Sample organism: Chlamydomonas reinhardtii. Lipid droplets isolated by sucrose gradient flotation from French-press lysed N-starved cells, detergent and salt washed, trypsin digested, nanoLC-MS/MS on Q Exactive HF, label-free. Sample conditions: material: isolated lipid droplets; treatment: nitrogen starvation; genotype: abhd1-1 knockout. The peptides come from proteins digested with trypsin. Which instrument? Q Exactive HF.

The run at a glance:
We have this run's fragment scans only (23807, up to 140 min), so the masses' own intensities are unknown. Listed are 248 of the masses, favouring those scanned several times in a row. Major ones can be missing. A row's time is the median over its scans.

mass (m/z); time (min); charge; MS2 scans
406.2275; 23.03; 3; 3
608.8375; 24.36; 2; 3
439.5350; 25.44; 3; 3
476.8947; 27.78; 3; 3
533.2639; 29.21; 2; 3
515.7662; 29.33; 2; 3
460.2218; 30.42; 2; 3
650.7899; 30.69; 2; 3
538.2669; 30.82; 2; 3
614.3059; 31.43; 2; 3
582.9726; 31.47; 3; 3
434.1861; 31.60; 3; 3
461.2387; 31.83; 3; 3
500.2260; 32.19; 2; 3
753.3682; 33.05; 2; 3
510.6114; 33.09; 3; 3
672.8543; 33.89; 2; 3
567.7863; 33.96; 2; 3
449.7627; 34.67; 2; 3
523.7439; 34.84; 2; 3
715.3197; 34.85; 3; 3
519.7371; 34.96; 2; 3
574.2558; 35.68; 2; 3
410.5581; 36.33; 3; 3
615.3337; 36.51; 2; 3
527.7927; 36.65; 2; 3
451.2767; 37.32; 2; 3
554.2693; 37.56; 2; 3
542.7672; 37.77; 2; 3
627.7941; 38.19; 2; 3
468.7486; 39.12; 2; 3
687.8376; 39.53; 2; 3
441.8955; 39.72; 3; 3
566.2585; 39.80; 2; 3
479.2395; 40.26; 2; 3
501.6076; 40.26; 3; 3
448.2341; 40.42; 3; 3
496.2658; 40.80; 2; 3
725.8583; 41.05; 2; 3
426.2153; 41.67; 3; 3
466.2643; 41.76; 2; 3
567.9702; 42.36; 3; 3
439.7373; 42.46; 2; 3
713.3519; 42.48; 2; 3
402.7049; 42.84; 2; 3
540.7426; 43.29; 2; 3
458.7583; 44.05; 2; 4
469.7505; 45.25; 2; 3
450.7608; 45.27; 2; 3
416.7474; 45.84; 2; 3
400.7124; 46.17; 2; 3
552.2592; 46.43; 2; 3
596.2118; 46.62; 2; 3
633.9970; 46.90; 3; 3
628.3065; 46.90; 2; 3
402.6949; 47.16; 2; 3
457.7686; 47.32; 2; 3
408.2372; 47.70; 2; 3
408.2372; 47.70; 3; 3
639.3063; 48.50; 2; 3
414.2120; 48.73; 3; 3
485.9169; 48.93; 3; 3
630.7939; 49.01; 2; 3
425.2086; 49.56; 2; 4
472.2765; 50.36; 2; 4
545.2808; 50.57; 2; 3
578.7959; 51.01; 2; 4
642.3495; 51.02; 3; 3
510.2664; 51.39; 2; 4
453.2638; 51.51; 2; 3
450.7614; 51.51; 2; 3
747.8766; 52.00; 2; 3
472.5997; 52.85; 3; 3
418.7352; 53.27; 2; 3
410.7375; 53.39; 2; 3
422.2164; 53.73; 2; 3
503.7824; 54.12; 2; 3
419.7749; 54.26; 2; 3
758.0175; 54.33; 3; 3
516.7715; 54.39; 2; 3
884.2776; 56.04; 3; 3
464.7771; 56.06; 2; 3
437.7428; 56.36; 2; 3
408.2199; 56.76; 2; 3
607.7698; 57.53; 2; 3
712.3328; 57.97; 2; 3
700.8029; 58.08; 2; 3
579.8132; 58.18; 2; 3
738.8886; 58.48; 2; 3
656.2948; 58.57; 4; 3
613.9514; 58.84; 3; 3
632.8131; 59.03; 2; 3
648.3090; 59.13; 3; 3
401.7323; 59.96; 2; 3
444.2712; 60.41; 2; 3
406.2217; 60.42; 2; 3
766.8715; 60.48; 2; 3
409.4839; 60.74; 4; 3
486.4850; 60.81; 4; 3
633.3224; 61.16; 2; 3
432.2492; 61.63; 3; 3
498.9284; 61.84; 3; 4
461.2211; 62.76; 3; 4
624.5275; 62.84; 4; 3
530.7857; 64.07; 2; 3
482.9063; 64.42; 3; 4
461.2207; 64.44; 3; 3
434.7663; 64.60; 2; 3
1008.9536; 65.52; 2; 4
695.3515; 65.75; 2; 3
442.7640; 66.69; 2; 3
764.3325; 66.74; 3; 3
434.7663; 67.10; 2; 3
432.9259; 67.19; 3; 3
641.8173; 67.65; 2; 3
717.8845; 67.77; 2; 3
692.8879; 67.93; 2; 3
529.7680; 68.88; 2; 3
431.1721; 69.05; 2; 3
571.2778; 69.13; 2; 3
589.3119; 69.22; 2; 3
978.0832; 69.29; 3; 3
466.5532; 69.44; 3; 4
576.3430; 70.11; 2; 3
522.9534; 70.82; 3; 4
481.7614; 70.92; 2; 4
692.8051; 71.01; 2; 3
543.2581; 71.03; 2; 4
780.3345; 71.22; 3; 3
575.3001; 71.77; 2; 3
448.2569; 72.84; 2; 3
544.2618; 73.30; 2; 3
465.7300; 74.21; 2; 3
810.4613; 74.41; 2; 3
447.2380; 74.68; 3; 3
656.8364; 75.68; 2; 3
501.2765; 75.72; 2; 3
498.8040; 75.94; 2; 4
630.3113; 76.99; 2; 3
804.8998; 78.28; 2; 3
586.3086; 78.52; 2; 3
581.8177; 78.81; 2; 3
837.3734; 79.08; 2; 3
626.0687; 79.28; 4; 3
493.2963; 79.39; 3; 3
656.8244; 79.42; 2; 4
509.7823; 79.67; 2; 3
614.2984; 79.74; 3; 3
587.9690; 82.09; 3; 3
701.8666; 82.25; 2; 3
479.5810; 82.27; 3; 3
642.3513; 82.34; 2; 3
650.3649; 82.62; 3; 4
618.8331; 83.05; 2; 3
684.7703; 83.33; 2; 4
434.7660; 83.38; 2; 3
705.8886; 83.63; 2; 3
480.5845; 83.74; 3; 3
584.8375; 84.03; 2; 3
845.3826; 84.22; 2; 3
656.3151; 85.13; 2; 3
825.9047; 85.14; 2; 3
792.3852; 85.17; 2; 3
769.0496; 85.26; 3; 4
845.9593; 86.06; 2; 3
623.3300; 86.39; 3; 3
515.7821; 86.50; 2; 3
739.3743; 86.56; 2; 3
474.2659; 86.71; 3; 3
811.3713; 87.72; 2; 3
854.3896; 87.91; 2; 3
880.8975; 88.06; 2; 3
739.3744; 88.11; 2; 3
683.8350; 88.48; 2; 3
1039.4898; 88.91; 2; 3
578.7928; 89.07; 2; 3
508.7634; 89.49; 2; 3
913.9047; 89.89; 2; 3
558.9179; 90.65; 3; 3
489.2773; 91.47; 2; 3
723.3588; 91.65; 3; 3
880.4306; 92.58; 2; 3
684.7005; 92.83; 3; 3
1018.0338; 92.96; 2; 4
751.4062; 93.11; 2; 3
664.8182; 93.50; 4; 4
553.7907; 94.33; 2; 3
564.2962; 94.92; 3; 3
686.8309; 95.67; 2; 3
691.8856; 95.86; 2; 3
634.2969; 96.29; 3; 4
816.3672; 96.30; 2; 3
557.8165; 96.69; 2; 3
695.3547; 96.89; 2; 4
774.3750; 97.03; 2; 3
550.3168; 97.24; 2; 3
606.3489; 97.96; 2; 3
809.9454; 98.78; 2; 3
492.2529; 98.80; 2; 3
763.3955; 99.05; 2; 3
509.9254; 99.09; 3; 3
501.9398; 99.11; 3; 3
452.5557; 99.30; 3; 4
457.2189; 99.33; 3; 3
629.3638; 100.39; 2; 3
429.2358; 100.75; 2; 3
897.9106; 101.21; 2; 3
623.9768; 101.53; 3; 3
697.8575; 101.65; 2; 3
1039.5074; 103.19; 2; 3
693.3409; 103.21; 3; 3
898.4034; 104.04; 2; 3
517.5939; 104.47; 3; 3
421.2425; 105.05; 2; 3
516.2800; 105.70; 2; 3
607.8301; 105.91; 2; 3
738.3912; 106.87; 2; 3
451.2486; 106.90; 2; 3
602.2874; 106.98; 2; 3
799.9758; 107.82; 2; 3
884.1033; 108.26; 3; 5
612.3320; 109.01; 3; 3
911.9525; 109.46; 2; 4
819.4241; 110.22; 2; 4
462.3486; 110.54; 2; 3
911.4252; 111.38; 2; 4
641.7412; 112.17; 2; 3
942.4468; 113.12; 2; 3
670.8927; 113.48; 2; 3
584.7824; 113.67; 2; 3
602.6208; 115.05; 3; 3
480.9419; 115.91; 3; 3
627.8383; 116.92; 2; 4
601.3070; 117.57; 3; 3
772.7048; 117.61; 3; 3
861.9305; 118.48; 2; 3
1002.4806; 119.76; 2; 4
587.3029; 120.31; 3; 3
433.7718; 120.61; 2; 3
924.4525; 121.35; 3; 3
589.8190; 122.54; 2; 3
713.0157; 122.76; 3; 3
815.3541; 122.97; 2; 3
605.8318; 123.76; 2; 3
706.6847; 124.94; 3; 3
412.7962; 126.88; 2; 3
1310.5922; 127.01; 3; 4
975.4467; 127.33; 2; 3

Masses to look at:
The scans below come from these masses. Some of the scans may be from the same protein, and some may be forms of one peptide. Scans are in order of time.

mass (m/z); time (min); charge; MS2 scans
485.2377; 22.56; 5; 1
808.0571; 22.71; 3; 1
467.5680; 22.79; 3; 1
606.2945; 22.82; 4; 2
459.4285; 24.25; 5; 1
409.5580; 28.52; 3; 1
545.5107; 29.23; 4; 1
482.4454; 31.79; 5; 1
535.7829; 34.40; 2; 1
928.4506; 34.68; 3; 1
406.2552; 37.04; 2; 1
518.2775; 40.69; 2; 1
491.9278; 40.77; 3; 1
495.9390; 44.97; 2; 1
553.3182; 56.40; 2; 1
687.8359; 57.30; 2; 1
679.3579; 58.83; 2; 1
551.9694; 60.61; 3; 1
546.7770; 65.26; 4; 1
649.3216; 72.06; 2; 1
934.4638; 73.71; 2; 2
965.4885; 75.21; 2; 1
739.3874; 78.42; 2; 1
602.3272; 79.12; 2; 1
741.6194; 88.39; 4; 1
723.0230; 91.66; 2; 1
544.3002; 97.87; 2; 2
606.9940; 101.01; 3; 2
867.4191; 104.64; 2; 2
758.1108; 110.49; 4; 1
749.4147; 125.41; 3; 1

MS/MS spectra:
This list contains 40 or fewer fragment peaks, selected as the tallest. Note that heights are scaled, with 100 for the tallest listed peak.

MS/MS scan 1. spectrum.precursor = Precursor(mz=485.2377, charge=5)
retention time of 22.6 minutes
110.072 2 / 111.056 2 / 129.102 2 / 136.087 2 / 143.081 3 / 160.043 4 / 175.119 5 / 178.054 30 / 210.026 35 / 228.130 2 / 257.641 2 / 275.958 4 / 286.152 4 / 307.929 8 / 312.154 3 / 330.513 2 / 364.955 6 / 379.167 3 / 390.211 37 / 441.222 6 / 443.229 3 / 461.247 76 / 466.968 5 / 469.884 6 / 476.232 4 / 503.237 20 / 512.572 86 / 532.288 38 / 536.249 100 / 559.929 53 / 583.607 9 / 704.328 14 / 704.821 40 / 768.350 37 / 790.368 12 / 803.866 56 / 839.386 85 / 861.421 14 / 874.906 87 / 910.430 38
Sequence: EREQEGHRQEQQAAAAAAASQR
ID confidence: confident, 99%
Peak identities:
175.119	y1
390.211	y3
461.247	y4
532.288	y5
286.152	b2
704.328	b11^2
469.884	b11^3
768.350	b12^2
512.572	b12^3
803.866	b13^2
536.249	b13^3
839.386	b14^2
559.929	b14^3
874.906	b15^2
583.607	b15^3
910.430	b16^2
443.229	y4-H2O
257.641	y5-H2O^2
503.237	b8-NH3^2
143.081	int(AA)
110.072	immonium H

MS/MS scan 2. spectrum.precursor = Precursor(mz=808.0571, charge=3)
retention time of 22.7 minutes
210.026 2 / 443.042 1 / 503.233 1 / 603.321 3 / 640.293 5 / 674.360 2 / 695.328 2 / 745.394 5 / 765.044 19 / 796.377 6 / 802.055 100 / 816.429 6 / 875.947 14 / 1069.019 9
Sequence: EREQEGHRQEQQAAAAAAASQR
ID confidence: probable, 90%
Peak identities:
603.321	y6
674.360	y7
745.394	y8
816.429	y9
875.947	y17^2
1069.019	y20^2
765.044	y21^3
640.293	b10^2
503.233	b8-NH3^2
695.328	b11-H2O^2
802.055	parent-H2O^3

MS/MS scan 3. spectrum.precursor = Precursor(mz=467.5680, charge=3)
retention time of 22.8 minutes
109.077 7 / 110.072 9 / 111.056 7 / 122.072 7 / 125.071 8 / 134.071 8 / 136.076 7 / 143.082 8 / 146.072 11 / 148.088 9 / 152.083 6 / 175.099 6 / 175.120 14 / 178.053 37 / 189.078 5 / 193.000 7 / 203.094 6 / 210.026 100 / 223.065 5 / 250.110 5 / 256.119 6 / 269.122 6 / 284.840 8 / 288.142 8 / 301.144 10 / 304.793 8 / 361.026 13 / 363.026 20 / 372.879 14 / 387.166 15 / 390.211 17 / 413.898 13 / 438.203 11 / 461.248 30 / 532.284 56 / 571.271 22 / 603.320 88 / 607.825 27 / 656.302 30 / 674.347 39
Compared with scan 1, this peptide measures about 1021.47 Da lighter. Shared peaks include that scan's y1, y3, y4 and y5.
Sequence: QEQQAAAAAAASQR
ID confidence: confident, 99%
Peak identities:
175.120	y1
390.211	y3
461.248	y4
532.284	y5
603.320	y6
656.302	b6

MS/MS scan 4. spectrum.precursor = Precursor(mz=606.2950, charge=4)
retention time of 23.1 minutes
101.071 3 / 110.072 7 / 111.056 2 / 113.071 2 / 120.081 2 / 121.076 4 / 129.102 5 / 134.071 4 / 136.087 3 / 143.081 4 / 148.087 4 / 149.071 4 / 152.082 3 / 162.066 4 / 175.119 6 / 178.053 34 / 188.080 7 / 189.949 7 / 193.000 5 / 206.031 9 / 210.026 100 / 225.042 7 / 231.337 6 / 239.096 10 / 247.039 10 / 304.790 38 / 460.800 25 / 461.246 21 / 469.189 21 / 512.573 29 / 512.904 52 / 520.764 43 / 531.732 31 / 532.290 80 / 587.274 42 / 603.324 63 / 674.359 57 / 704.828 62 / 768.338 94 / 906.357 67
Same neutral mass as scan 1, at another charge. Shared peaks include that scan's b12^2, b12^3, y1, y4 and y5.
Sequence: EREQEGHRQEQQAAAAAAASQR
ID confidence: probable, 90%
Peak identities:
175.119	y1
461.246	y4
532.290	y5
603.324	y6
674.359	y7
768.338	b12^2
512.573	b12^3
101.071	immonium Q
110.072	immonium H
512.904	b12^3 M+1

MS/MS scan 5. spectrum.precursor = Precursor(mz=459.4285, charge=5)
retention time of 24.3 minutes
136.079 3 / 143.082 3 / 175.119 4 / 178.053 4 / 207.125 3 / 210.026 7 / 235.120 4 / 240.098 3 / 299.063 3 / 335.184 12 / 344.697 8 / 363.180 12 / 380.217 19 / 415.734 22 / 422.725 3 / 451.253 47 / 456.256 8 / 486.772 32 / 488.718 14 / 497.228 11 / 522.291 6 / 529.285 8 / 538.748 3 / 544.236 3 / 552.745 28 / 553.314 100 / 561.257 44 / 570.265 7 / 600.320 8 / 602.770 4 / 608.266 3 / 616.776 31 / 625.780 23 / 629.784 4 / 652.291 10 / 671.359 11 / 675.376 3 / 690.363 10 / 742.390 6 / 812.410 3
Sequence: EQEGHRQEQQAAAAAAASQRR
ID confidence: probable, 90%
Peak identities:
175.119	y1
344.697	y6^2
380.217	y7^2
415.734	y8^2
451.253	y9^2
486.772	y10^2
522.291	y11^2
625.780	b10^2
529.285	y4-NH3
600.320	y5-NH3
671.359	y6-NH3
240.098	b2-H2O
488.718	b8-H2O^2
552.745	b9-H2O^2
616.776	b10-H2O^2
652.291	b11-H2O^2
143.082	int(AA)

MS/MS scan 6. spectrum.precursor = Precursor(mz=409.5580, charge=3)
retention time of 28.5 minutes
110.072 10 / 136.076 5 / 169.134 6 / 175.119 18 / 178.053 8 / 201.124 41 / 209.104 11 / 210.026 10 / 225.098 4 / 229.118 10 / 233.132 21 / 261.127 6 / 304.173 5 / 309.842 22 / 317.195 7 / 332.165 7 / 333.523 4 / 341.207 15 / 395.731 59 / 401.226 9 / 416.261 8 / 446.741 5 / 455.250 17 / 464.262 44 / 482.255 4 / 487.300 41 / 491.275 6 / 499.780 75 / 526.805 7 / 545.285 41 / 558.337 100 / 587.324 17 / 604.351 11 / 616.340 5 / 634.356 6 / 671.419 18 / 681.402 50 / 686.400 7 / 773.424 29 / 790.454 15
Sequence: DLAHSVSVSRR
ID confidence: confident, 99%
Peak identities:
175.119	y1
604.351	y5
790.454	y7
395.731	y7^2
464.262	y8^2
309.842	y8^3
499.780	y9^2
333.523	y9^3
229.118	b2
401.226	y3-NH3
587.324	y5-NH3
686.400	y6-NH3
773.424	y7-NH3
455.250	y8-H2O^2
201.124	a2
209.104	int(AH)
225.098	int(HS)
110.072	immonium H

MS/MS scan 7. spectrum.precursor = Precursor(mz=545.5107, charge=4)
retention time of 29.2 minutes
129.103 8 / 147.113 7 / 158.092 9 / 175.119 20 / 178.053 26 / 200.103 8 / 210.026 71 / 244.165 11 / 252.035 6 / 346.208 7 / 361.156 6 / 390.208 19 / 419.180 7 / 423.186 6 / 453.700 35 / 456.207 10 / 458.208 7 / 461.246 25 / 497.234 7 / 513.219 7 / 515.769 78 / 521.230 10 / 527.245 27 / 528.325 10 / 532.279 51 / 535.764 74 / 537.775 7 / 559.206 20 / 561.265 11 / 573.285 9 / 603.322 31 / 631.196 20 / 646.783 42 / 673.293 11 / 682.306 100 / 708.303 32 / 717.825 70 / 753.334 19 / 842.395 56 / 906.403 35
Sequence: [Acetyl]-EQEGHRQEQQAAAAAAASQR
ID confidence: unlikely, 35%
Peak identities:
175.119	y1
390.208	y3
461.246	y4
532.279	y5
603.322	y6
646.783	b10^2
682.306	b11^2
717.825	b12^2
753.334	b13^2
158.092	y1-NH3
673.293	b11-H2O^2

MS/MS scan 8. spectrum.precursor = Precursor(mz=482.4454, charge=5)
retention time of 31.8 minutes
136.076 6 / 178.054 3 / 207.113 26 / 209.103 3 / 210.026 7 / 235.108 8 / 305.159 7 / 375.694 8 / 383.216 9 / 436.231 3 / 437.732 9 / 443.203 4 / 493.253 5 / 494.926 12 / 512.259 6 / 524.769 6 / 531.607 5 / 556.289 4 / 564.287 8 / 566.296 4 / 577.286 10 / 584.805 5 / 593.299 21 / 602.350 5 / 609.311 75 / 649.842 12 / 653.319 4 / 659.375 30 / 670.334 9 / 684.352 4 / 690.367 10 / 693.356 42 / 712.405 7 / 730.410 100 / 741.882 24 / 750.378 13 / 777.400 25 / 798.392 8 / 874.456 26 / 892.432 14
Sequence: AYAHLNQQPSLHRPADPEHAR
ID confidence: confident, 99%
Peak identities:
383.216	y3
512.259	y4
609.311	y5
305.159	y5^2
892.432	y8
524.769	y9^2
593.299	y10^2
649.842	y11^2
693.356	y12^2
741.882	y13^2
494.926	y13^3
235.108	b2
443.203	b4
556.289	b5
670.334	b6
798.392	b7
684.352	y12-H2O^2
750.378	b13-NH3^2
207.113	a2
209.103	int(AH)
436.231	int(AHLN)
493.253	int(HLNQ)
136.076	immonium Y

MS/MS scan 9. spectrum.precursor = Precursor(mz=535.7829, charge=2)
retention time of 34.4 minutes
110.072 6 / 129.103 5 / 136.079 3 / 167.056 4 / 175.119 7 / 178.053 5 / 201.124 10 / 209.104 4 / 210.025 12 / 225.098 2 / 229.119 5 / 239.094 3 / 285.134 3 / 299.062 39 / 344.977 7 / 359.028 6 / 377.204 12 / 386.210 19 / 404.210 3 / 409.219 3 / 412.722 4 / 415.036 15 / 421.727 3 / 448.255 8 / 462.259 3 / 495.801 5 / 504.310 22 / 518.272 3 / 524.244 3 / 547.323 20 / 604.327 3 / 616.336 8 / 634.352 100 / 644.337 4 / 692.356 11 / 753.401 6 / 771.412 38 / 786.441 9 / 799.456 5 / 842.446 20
Relative to scan 6, this peptide measures about 156.10 Da lighter. The peaks in common include that scan's b2 and y1. Moved by the same mass, divided by the ion's charge: scan 6's y5 to 448.255 (y4 here), y7 to 634.352 (y6 here), y8^2 to 386.210 (y7^2 here), y9^2 to 421.727 (y8^2 here).
Sequence: DLAHSVSVSR
ID confidence: confident, 99%
Peak identities:
175.119	y1
448.255	y4
547.323	y5
634.352	y6
771.412	y7
386.210	y7^2
842.446	y8
421.727	y8^2
229.119	b2
524.244	b5
616.336	y6-H2O
753.401	y7-H2O
377.204	y7-H2O^2
412.722	y8-H2O^2
201.124	a2
209.104	int(AH)
225.098	int(HS)
409.219	int(LAHS)
110.072	immonium H

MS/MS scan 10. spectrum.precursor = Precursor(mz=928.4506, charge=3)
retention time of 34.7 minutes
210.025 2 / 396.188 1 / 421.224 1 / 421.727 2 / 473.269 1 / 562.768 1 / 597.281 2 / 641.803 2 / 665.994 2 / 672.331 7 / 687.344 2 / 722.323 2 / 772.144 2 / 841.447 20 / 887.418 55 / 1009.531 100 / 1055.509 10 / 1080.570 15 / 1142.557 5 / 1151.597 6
Sequence: RSEVAESQPASSASSSAAAPAPAAETAGPK
ID confidence: probable, 90%
Peak identities:
473.269	y5
841.447	y9
421.224	y9^2
1009.531	y11
1080.570	y12
1151.597	y13
672.331	b6
887.418	b8
1055.509	b10
1142.557	b11
562.768	b11-H2O^2
641.803	b13-H2O^2

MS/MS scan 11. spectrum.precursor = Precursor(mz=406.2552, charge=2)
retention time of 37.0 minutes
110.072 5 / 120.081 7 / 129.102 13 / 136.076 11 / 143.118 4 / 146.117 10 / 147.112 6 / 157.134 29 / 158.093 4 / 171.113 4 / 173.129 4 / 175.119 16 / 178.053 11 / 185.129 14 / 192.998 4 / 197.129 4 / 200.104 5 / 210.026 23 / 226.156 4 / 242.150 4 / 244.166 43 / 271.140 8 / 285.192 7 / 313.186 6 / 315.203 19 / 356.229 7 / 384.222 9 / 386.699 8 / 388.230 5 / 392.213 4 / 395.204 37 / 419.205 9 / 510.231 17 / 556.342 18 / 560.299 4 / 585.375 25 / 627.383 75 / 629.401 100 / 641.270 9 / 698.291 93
Sequence: ALAGALAPK
ID confidence: confident, 99%
Peak identities:
147.112	y1
244.166	y2
315.203	y3
556.342	y6
627.383	y7
185.129	b2
313.186	b4
384.222	b5
129.102	y1-H2O
226.156	y2-H2O
157.134	a2
285.192	a4
356.229	a5
200.104	int(AGA)
242.150	int(LAG)

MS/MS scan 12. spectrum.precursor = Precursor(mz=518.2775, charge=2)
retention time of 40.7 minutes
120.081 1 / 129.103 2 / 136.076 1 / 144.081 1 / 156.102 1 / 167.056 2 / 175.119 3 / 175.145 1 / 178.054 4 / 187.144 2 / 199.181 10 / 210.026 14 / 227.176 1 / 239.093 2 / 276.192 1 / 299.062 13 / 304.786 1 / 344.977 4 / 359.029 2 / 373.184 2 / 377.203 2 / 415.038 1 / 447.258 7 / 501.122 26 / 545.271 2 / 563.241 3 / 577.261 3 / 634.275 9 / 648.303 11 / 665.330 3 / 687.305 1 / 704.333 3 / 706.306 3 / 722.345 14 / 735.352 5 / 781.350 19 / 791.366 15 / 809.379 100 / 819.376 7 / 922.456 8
Sequence: ILSDTW[Dioxidation]IR
ID confidence: probable, 85%
Peak identities:
175.119	y1
722.345	y5
809.379	y6
922.456	y7
227.176	b2
704.333	y5-H2O
791.366	y6-H2O
199.181	a2

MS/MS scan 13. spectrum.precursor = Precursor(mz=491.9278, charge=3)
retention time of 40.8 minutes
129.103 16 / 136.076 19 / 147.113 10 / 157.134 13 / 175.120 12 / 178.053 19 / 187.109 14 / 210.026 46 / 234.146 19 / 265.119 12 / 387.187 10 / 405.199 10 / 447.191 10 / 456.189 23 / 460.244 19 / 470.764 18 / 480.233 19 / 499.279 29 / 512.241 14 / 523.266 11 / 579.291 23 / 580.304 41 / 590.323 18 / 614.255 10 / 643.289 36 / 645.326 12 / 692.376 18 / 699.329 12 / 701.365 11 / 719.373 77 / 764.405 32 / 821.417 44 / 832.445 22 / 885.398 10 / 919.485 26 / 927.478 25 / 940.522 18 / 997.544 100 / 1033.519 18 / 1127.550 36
Sequence: LAEYGPNRLPESK
ID confidence: confident, 99%
Peak identities:
147.113	y1
234.146	y2
460.244	y4
940.522	y8
470.764	y8^2
997.544	y9
499.279	y9^2
645.326	y11^2
129.103	y1-H2O
157.134	a2
447.191	int(EYGP)
136.076	immonium Y

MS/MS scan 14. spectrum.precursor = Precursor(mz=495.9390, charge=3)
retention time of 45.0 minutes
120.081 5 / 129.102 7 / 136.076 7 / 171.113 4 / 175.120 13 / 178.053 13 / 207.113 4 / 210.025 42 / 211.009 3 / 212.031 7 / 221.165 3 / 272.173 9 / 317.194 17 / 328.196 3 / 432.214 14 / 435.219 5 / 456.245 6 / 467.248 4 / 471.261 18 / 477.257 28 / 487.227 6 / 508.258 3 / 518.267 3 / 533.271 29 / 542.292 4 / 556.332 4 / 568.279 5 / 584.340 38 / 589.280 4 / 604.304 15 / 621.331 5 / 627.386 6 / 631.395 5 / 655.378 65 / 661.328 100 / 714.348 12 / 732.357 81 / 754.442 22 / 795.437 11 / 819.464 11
Sequence: KADVGIAVAGATDAAR
ID confidence: confident, 99%
Peak identities:
175.120	y1
317.194	y3
432.214	y4
533.271	y5
604.304	y6
661.328	y7
732.357	y8
471.261	b5
584.340	b6
655.378	b7
328.196	b7^2
754.442	b8
714.348	y8-H2O
627.386	a7
171.113	int(GI)

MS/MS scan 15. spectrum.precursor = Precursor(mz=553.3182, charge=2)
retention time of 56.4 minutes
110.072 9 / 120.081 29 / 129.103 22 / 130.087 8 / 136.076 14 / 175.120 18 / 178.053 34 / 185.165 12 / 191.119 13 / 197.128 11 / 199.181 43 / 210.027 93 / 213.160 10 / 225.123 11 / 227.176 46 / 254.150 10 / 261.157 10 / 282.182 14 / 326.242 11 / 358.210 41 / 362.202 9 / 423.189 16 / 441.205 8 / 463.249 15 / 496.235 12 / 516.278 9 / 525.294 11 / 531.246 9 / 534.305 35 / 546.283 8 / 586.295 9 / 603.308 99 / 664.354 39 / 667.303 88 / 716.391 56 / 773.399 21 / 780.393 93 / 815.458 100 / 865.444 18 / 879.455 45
Sequence: ILVLGM[Oxidation]TGTGK
ID confidence: confident, 99%
Peak identities:
362.202	y4
463.249	y5
667.303	y7
780.393	y8
879.455	y9
227.176	b2
326.242	b3
129.103	y1-H2O
130.087	y1-NH3
546.283	y6-CH4SO
603.308	y7-CH4SO
716.391	y8-CH4SO
815.458	y9-CH4SO
199.181	a2

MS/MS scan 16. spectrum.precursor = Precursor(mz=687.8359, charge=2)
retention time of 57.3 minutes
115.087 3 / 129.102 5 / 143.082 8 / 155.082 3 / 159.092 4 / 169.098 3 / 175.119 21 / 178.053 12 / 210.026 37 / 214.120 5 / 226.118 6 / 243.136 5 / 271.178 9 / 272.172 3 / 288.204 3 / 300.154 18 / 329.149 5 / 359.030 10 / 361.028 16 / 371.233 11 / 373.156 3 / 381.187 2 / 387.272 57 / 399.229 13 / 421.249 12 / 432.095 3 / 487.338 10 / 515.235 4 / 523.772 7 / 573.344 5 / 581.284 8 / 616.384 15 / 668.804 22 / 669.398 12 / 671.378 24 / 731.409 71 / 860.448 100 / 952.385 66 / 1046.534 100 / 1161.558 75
Sequence: AAADWEDEALKR
ID confidence: confident, 98%
Peak identities:
175.119	y1
487.338	y4
616.384	y5
731.409	y6
860.448	y7
1046.534	y8
523.772	y8^2
1161.558	y9
581.284	y9^2
143.082	b2
214.120	b3
329.149	b4
515.235	b5
115.087	a2
373.156	int(ADW)
159.092	immonium W

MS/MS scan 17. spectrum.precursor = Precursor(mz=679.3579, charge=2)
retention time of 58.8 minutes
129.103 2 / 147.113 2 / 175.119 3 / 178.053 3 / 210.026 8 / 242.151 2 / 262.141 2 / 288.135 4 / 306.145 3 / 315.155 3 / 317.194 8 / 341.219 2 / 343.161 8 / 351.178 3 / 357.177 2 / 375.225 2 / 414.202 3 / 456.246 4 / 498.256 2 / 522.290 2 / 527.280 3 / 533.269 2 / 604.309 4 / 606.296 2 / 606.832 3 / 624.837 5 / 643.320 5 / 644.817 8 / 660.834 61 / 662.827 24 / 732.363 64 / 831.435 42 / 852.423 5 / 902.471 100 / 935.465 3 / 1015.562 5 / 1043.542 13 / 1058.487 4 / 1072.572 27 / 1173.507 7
Relative to scan 14, the neutral mass is about 128.09 Da lighter. Shared peaks include scan 14's y1, y3, y5, y6 and y8. Shifted by that mass: scan 14's b5 to 343.161 (b4 here), b6 to 456.246 (b5 here), b7 to 527.280 (b6 here).
Sequence: ADVGIAVAGATDAAR
ID confidence: confident, 99%
Peak identities:
175.119	y1
317.194	y3
533.269	y5
604.309	y6
732.363	y8
831.435	y9
902.471	y10
1015.562	y11
1072.572	y12
343.161	b4
456.246	b5
527.280	b6
643.320	y7-H2O
242.151	int(GIA)
341.219	int(VGIA)

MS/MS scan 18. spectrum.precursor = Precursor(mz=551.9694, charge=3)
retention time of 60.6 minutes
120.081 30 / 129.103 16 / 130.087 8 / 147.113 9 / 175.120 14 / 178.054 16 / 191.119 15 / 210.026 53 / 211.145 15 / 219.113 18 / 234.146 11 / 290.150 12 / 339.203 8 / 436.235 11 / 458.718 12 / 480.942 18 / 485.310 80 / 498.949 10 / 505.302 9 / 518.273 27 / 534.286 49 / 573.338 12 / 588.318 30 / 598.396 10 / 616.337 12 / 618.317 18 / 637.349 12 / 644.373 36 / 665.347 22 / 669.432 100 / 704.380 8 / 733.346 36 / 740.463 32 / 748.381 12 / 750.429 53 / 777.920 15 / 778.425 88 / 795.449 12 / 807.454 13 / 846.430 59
Sequence: VFDRFIKDQASISK
ID confidence: confident, 99%
Peak identities:
147.113	y1
234.146	y2
505.302	y5
748.381	y7
704.380	y12^2
777.920	y13^2
518.273	b4
665.347	b5
778.425	b6
129.103	y1-H2O
130.087	y1-NH3
616.337	y6-NH3
637.349	a5
750.429	a6
120.081	immonium F

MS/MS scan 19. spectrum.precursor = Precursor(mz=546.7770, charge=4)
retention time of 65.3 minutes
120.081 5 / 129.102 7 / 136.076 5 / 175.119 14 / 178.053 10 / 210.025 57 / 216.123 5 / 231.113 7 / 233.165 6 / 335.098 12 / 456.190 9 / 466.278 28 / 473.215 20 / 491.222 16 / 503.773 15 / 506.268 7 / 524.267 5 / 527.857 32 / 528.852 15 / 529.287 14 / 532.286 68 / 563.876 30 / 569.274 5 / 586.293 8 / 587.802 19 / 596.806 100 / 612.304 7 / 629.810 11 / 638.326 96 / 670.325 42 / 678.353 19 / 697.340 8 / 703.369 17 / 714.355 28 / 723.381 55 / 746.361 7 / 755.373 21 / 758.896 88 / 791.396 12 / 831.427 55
Sequence: QFNTIAGLM[Oxidation]EGTARPDYKR
ID confidence: confident, 99%
Peak identities:
175.119	y1
466.278	y3
678.353	y5
503.773	y8^2
532.286	y9^2
596.806	y10^2
670.325	y11^2
755.373	y13^2
491.222	b4
587.802	y10-H2O^2
638.326	y11-CH4SO^2
723.381	y13-CH4SO^2
746.361	y13-H2O^2
473.215	b4-H2O
586.293	b5-H2O
714.355	b7-H2O
120.081	immonium F
136.076	immonium Y

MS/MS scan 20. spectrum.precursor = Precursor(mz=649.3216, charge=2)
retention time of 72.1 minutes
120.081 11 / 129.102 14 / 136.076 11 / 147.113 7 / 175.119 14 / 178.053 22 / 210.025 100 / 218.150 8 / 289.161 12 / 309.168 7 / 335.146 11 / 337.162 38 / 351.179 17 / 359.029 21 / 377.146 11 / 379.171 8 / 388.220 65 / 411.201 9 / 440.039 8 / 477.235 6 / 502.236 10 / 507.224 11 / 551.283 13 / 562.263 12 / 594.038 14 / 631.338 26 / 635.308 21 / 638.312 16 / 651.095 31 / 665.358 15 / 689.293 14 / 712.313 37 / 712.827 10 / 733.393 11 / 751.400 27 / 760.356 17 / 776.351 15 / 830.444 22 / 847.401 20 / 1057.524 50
Sequence: FDNAVLSYPGSK
ID confidence: confident, 99%
Peak identities:
147.113	y1
388.220	y4
551.283	y5
638.312	y6
751.400	y7
377.146	b3
129.102	y1-H2O
733.393	y7-H2O
120.081	immonium F
136.076	immonium Y

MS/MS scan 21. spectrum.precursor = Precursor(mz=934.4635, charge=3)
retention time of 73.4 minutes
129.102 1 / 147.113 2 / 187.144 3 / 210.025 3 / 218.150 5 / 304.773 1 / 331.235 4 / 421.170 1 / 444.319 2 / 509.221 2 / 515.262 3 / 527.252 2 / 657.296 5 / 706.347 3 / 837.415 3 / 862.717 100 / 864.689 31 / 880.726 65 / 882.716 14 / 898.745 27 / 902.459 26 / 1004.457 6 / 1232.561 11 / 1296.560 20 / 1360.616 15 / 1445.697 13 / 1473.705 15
Sequence: not identified

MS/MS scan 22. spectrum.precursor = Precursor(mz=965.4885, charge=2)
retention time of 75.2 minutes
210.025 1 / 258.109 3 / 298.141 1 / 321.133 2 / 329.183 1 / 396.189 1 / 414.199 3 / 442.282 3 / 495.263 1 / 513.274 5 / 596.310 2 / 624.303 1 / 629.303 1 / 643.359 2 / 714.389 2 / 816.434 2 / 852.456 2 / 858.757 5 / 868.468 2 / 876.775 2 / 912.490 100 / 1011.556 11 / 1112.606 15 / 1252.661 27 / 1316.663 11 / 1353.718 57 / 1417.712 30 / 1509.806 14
Sequence: AADVGVTGM[Oxidation]TVPTASNPLGR
ID confidence: confident, 99%
Peak identities:
442.282	y4
643.359	y6
714.389	y7
912.490	y9
1011.556	y10
1112.606	y11
1316.663	y13
1417.712	y14
258.109	b3
414.199	b5
513.274	b6
1252.661	y13-CH4SO
1353.718	y14-CH4SO
1509.806	y16-CH4SO
396.189	b5-H2O
495.263	b6-H2O
596.310	b7-H2O

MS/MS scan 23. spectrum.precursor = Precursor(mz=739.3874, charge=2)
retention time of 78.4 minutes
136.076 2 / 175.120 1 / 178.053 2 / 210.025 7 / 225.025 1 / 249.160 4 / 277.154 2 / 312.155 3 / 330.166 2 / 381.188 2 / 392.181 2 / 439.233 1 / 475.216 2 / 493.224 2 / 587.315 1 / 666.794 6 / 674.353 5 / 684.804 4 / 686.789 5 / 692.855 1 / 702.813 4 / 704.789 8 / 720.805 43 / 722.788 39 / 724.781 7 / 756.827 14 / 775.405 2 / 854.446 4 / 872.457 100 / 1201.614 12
Sequence: YLDTLPTSGNALGR
ID confidence: confident, 99%
Peak identities:
175.120	y1
674.353	y7
775.405	y8
872.457	y9
1201.614	y12
277.154	b2
392.181	b3
493.224	b4
854.446	y9-H2O
475.216	b4-H2O
249.160	a2
312.155	int(LDT-H2O)
330.166	int(LDT)
136.076	immonium Y

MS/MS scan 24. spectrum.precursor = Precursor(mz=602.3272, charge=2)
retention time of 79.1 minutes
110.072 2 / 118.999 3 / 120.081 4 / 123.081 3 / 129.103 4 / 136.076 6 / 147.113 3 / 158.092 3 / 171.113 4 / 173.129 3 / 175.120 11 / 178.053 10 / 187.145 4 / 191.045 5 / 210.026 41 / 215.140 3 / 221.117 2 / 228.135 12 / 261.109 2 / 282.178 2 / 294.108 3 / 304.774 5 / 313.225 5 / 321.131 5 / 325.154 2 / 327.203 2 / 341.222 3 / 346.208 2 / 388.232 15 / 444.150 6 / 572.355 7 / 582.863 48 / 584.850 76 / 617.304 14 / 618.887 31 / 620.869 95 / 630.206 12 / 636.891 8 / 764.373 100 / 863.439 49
Sequence: LGGLVFNDAAAR
ID confidence: confident, 99%
Peak identities:
175.120	y1
388.232	y4
617.304	y6
764.373	y7
863.439	y8
171.113	b2
228.135	b3
341.222	b4
158.092	y1-NH3
313.225	a4
327.203	int(GGLV)
120.081	immonium F

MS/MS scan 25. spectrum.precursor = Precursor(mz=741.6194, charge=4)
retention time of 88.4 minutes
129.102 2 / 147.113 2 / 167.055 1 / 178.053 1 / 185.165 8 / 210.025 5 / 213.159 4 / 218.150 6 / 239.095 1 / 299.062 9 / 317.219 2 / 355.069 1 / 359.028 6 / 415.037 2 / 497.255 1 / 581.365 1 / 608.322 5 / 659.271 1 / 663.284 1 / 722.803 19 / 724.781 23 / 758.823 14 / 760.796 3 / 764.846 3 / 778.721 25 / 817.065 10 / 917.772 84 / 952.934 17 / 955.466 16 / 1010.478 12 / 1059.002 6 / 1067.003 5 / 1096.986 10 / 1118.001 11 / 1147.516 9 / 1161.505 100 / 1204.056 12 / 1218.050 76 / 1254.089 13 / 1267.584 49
Sequence: VLSSQN[Deamidated]GREYLLEEEQRGGEEEIVAK
ID confidence: probable, 85%
Peak identities:
147.113	y1
218.150	y2
317.219	y3
608.322	y11^2
778.721	y20^3
817.065	y21^3
917.772	y24^3
955.466	y25^3
213.159	b2
1267.584	b22^2
129.102	y1-H2O
185.165	a2

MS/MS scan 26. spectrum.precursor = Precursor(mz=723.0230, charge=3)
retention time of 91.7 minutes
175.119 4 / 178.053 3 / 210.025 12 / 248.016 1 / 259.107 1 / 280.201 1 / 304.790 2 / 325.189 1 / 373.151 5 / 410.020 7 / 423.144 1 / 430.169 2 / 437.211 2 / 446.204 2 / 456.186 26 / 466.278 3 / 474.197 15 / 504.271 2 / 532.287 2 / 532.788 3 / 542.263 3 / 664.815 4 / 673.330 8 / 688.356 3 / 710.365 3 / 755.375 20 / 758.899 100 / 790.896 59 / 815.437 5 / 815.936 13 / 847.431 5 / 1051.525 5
Compared with scan 19, the neutral mass is about 17.03 Da lighter. Shared peaks include scan 19's y1, y3, y9^2 and y13^2. Shifted by that mass: scan 19's b4 to 474.197.
Sequence: [Gln->pyro-Glu]-QFNTIAGLM[Oxidation]EGTARPDYKR
ID confidence: probable, 90%
Peak identities:
175.119	y1
466.278	y3
532.287	y9^2
755.375	y13^2
790.896	y14^2
847.431	y15^2
259.107	b2
373.151	b3
474.197	b4
758.899	y14-CH4SO^2
815.437	y15-CH4SO^2
456.186	b4-H2O
446.204	a4
532.788	y9^2 M+1

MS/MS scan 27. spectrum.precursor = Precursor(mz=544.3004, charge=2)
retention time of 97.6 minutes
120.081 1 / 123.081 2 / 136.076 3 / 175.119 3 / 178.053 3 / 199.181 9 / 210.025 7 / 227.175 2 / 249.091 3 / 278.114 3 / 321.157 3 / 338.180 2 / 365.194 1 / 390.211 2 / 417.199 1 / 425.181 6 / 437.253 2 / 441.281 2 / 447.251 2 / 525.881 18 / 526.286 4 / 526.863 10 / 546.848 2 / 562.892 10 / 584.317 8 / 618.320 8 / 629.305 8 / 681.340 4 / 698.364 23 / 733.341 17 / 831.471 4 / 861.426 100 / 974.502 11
Sequence: LIYNFVYR
ID confidence: confident, 99%
Peak identities:
175.119	y1
338.180	y2
437.253	y3
584.317	y4
698.364	y5
861.426	y6
974.502	y7
227.175	b2
321.157	y2-NH3
681.340	y5-NH3
199.181	a2
278.114	int(YN)
425.181	int(YNF)
120.081	immonium F
136.076	immonium Y

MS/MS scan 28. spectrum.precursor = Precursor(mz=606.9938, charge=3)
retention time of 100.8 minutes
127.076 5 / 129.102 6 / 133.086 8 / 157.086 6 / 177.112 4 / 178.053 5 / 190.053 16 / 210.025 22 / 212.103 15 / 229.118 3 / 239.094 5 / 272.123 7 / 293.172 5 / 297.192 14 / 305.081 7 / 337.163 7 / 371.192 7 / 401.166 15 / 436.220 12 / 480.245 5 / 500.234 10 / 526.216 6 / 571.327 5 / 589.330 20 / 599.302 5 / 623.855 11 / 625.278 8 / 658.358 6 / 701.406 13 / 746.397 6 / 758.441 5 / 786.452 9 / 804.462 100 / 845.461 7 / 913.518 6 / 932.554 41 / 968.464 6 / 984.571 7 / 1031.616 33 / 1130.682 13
Sequence: [Acetyl]-M[Oxidation]DLGDVVVKPVKDFAK
ID confidence: confident, 99%
Peak identities:
480.245	y4
804.462	y7
932.554	y8
1031.616	y9
1130.682	y10
701.406	y13^2
190.053	b1
305.081	b2
129.102	y1-H2O
786.452	y7-H2O
526.216	b5-CH4SO
625.278	b6-CH4SO
229.118	int(DL)
272.123	int(GDV)
371.192	int(GDVV)
401.166	int(DLGD)
658.358	int(PVKDFA)

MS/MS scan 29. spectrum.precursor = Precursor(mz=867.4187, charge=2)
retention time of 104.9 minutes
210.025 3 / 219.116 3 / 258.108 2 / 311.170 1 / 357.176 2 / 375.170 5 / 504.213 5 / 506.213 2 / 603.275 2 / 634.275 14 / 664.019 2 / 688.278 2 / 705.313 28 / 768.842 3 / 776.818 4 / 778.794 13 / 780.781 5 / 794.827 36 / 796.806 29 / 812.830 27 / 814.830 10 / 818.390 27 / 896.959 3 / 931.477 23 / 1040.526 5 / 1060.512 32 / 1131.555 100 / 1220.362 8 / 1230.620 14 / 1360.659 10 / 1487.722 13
Sequence: M[Oxidation]VQEVAELIAGAC[Carbamidomethyl]GGGR
ID confidence: confident, 99%
Peak identities:
506.213	y5
634.275	y7
705.313	y8
818.390	y9
931.477	y10
1060.512	y11
1131.555	y12
1230.620	y13
1487.722	y15
375.170	b3
504.213	b4
603.275	b5
688.278	y8-NH3
311.170	b3-CH4SO
219.116	a2
258.108	int(QE)
357.176	int(VQE)

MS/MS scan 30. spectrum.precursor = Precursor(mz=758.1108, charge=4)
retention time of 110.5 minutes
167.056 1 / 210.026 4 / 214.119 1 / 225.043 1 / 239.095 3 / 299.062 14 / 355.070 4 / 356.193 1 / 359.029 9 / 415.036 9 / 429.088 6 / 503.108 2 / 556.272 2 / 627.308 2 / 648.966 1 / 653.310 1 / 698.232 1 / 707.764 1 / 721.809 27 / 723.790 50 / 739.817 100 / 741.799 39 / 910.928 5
Sequence: AAAAAAEAVNAAVEAAADEQQQQEETTDKK
ID confidence: possible, 60%
Peak identities:
214.119	b3
356.193	b5
556.272	b7
627.308	b8

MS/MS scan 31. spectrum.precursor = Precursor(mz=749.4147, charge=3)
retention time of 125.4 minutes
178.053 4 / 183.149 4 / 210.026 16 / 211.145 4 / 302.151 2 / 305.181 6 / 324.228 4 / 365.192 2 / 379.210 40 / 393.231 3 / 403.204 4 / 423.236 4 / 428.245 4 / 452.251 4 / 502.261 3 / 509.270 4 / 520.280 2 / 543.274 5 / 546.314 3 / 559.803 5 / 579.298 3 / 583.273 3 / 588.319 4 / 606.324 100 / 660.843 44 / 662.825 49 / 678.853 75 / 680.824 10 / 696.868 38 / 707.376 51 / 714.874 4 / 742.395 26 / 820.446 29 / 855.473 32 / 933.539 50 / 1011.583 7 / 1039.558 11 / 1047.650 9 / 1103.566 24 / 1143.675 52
Sequence: VM[Oxidation]RPLELM[Oxidation]TPLLITPGFTGK
ID confidence: confident, 99%
Peak identities:
305.181	y3
452.251	y4
509.270	y5
606.324	y6
707.376	y7
820.446	y8
933.539	y9
1143.675	y11
742.395	b6
855.473	b7
428.245	b7^2
1103.566	b9
588.319	y6-H2O
1039.558	b9-CH4SO
543.274	b9-H2O^2
183.149	int(PL-CO)
211.145	int(PL)
302.151	int(PGF)
324.228	int(PLL)

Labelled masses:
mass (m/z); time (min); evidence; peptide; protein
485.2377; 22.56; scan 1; EREQEGHRQEQQAAAAAAASQR; AB hydrolase-1 domain-containing protein (A0A2K3DNW7)
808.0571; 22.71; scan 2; EREQEGHRQEQQAAAAAAASQR; AB hydrolase-1 domain-containing protein (A0A2K3DNW7)
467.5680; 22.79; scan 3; QEQQAAAAAAASQR; AB hydrolase-1 domain-containing protein (A0A2K3DNW7)
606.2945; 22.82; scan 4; EREQEGHRQEQQAAAAAAASQR; AB hydrolase-1 domain-containing protein (A0A2K3DNW7)
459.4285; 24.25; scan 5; EQEGHRQEQQAAAAAAASQRR; AB hydrolase-1 domain-containing protein (A0A2K3DNW7)
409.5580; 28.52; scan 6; DLAHSVSVSRR; AB hydrolase-1 domain-containing protein (A0A2K3DNW7)
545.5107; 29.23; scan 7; [Acetyl]-EQEGHRQEQQAAAAAAASQR (only a guess); AB hydrolase-1 domain-containing protein (A0A2K3DNW7), if the peptide is right
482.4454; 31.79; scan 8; AYAHLNQQPSLHRPADPEHAR; AB hydrolase-1 domain-containing protein (A0A2K3DNW7)
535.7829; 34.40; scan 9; DLAHSVSVSR; AB hydrolase-1 domain-containing protein (A0A2K3DNW7)
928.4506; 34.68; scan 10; RSEVAESQPASSASSSAAAPAPAAETAGPK; AIG1-type G domain-containing protein (A0A2K3CR90)
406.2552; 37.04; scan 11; ALAGALAPK; PMA2
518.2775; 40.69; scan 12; ILSDTW[Dioxidation]IR; CrMRP2
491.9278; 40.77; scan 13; LAEYGPNRLPESK; PMA2
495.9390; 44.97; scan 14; KADVGIAVAGATDAAR; PMA2
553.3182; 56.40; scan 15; ILVLGM[Oxidation]TGTGK; AIG1-type G domain-containing protein (A0A2K3CR90)
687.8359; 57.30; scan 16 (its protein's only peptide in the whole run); AAADWEDEALKR; Mitochondrial NADH:ubiquinone oxidoreductase 10 kDa subunit (Q6QAY2) (rests on one peptide)
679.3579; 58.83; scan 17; ADVGIAVAGATDAAR; PMA2
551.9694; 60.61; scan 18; VFDRFIKDQASISK; AB hydrolase-1 domain-containing protein (A0A2K3DNW7)
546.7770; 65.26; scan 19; QFNTIAGLM[Oxidation]EGTARPDYKR; H(+)-exporting diphosphatase (A8J0B0)
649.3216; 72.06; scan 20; FDNAVLSYPGSK; CrMRP2
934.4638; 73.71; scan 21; unassigned; -
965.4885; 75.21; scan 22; AADVGVTGM[Oxidation]TVPTASNPLGR; PMA2
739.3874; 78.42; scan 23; YLDTLPTSGNALGR; fumarate hydratase (A8HYA9)
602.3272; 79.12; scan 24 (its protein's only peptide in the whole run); LGGLVFNDAAAR; Dephospho-CoA kinase (A8IGG2) (rests on one peptide)
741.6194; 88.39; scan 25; VLSSQN[Deamidated]GREYLLEEEQRGGEEEIVAK; H(+)-exporting diphosphatase (A8J0B0)
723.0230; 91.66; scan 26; [Gln->pyro-Glu]-QFNTIAGLM[Oxidation]EGTARPDYKR; H(+)-exporting diphosphatase (A8J0B0)
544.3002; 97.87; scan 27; LIYNFVYR; AB hydrolase-1 domain-containing protein (A0A2K3DNW7)
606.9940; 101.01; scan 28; [Acetyl]-M[Oxidation]DLGDVVVKPVKDFAK; EZY23
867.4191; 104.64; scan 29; M[Oxidation]VQEVAELIAGAC[Carbamidomethyl]GGGR; AB hydrolase-1 domain-containing protein (A0A2K3DNW7)
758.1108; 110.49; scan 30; AAAAAAEAVNAAVEAAADEQQQQEETTDKK (uncertain); Golgi apparatus protein 1 (A0A2K3D2H8), if the peptide is right
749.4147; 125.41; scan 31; VM[Oxidation]RPLELM[Oxidation]TPLLITPGFTGK; Peroxisomal biogenesis factor 11 (A0A2K3DMT5)

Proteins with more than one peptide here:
- Scans 1, 2, 3, 4, 5, 6, 8, 9, 18, 27 and 29: 9 peptides of AB hydrolase-1 domain-containing protein (CHLRE_06g278119v5, A0A2K3DNW7). These scans cover residues 27-47, 49-62, 213-235, 358-365, 381-391 and 457-473 of its 504 residues. Scan 7 may belong here too.
- Scans 10 and 15: 2 peptides of AIG1-type G domain-containing protein (CHLRE_17g734300v5, A0A2K3CR90). These scans cover residues 9-38 and 282-292 of its 967 residues.
- Scans 11, 13, 14, 17 and 22: 5 peptides of Plasma membrane ATPase (PMA2, Q93Z22). These scans cover residues 49-61, 123-131, 617-632 and 990-1009 of its 1081 residues.
- Scans 12 and 20: 2 peptides of Putative ABC transporter (CrMRP2, Q50JT7). These scans cover residues 422-433 and 801-808 of its 1416 residues.
- Scans 19, 25 and 26: 2 peptides of H(+)-exporting diphosphatase (CHLRE_09g394436v5, A8J0B0). These scans cover residues 40-65 and 602-620 of its 763 residues.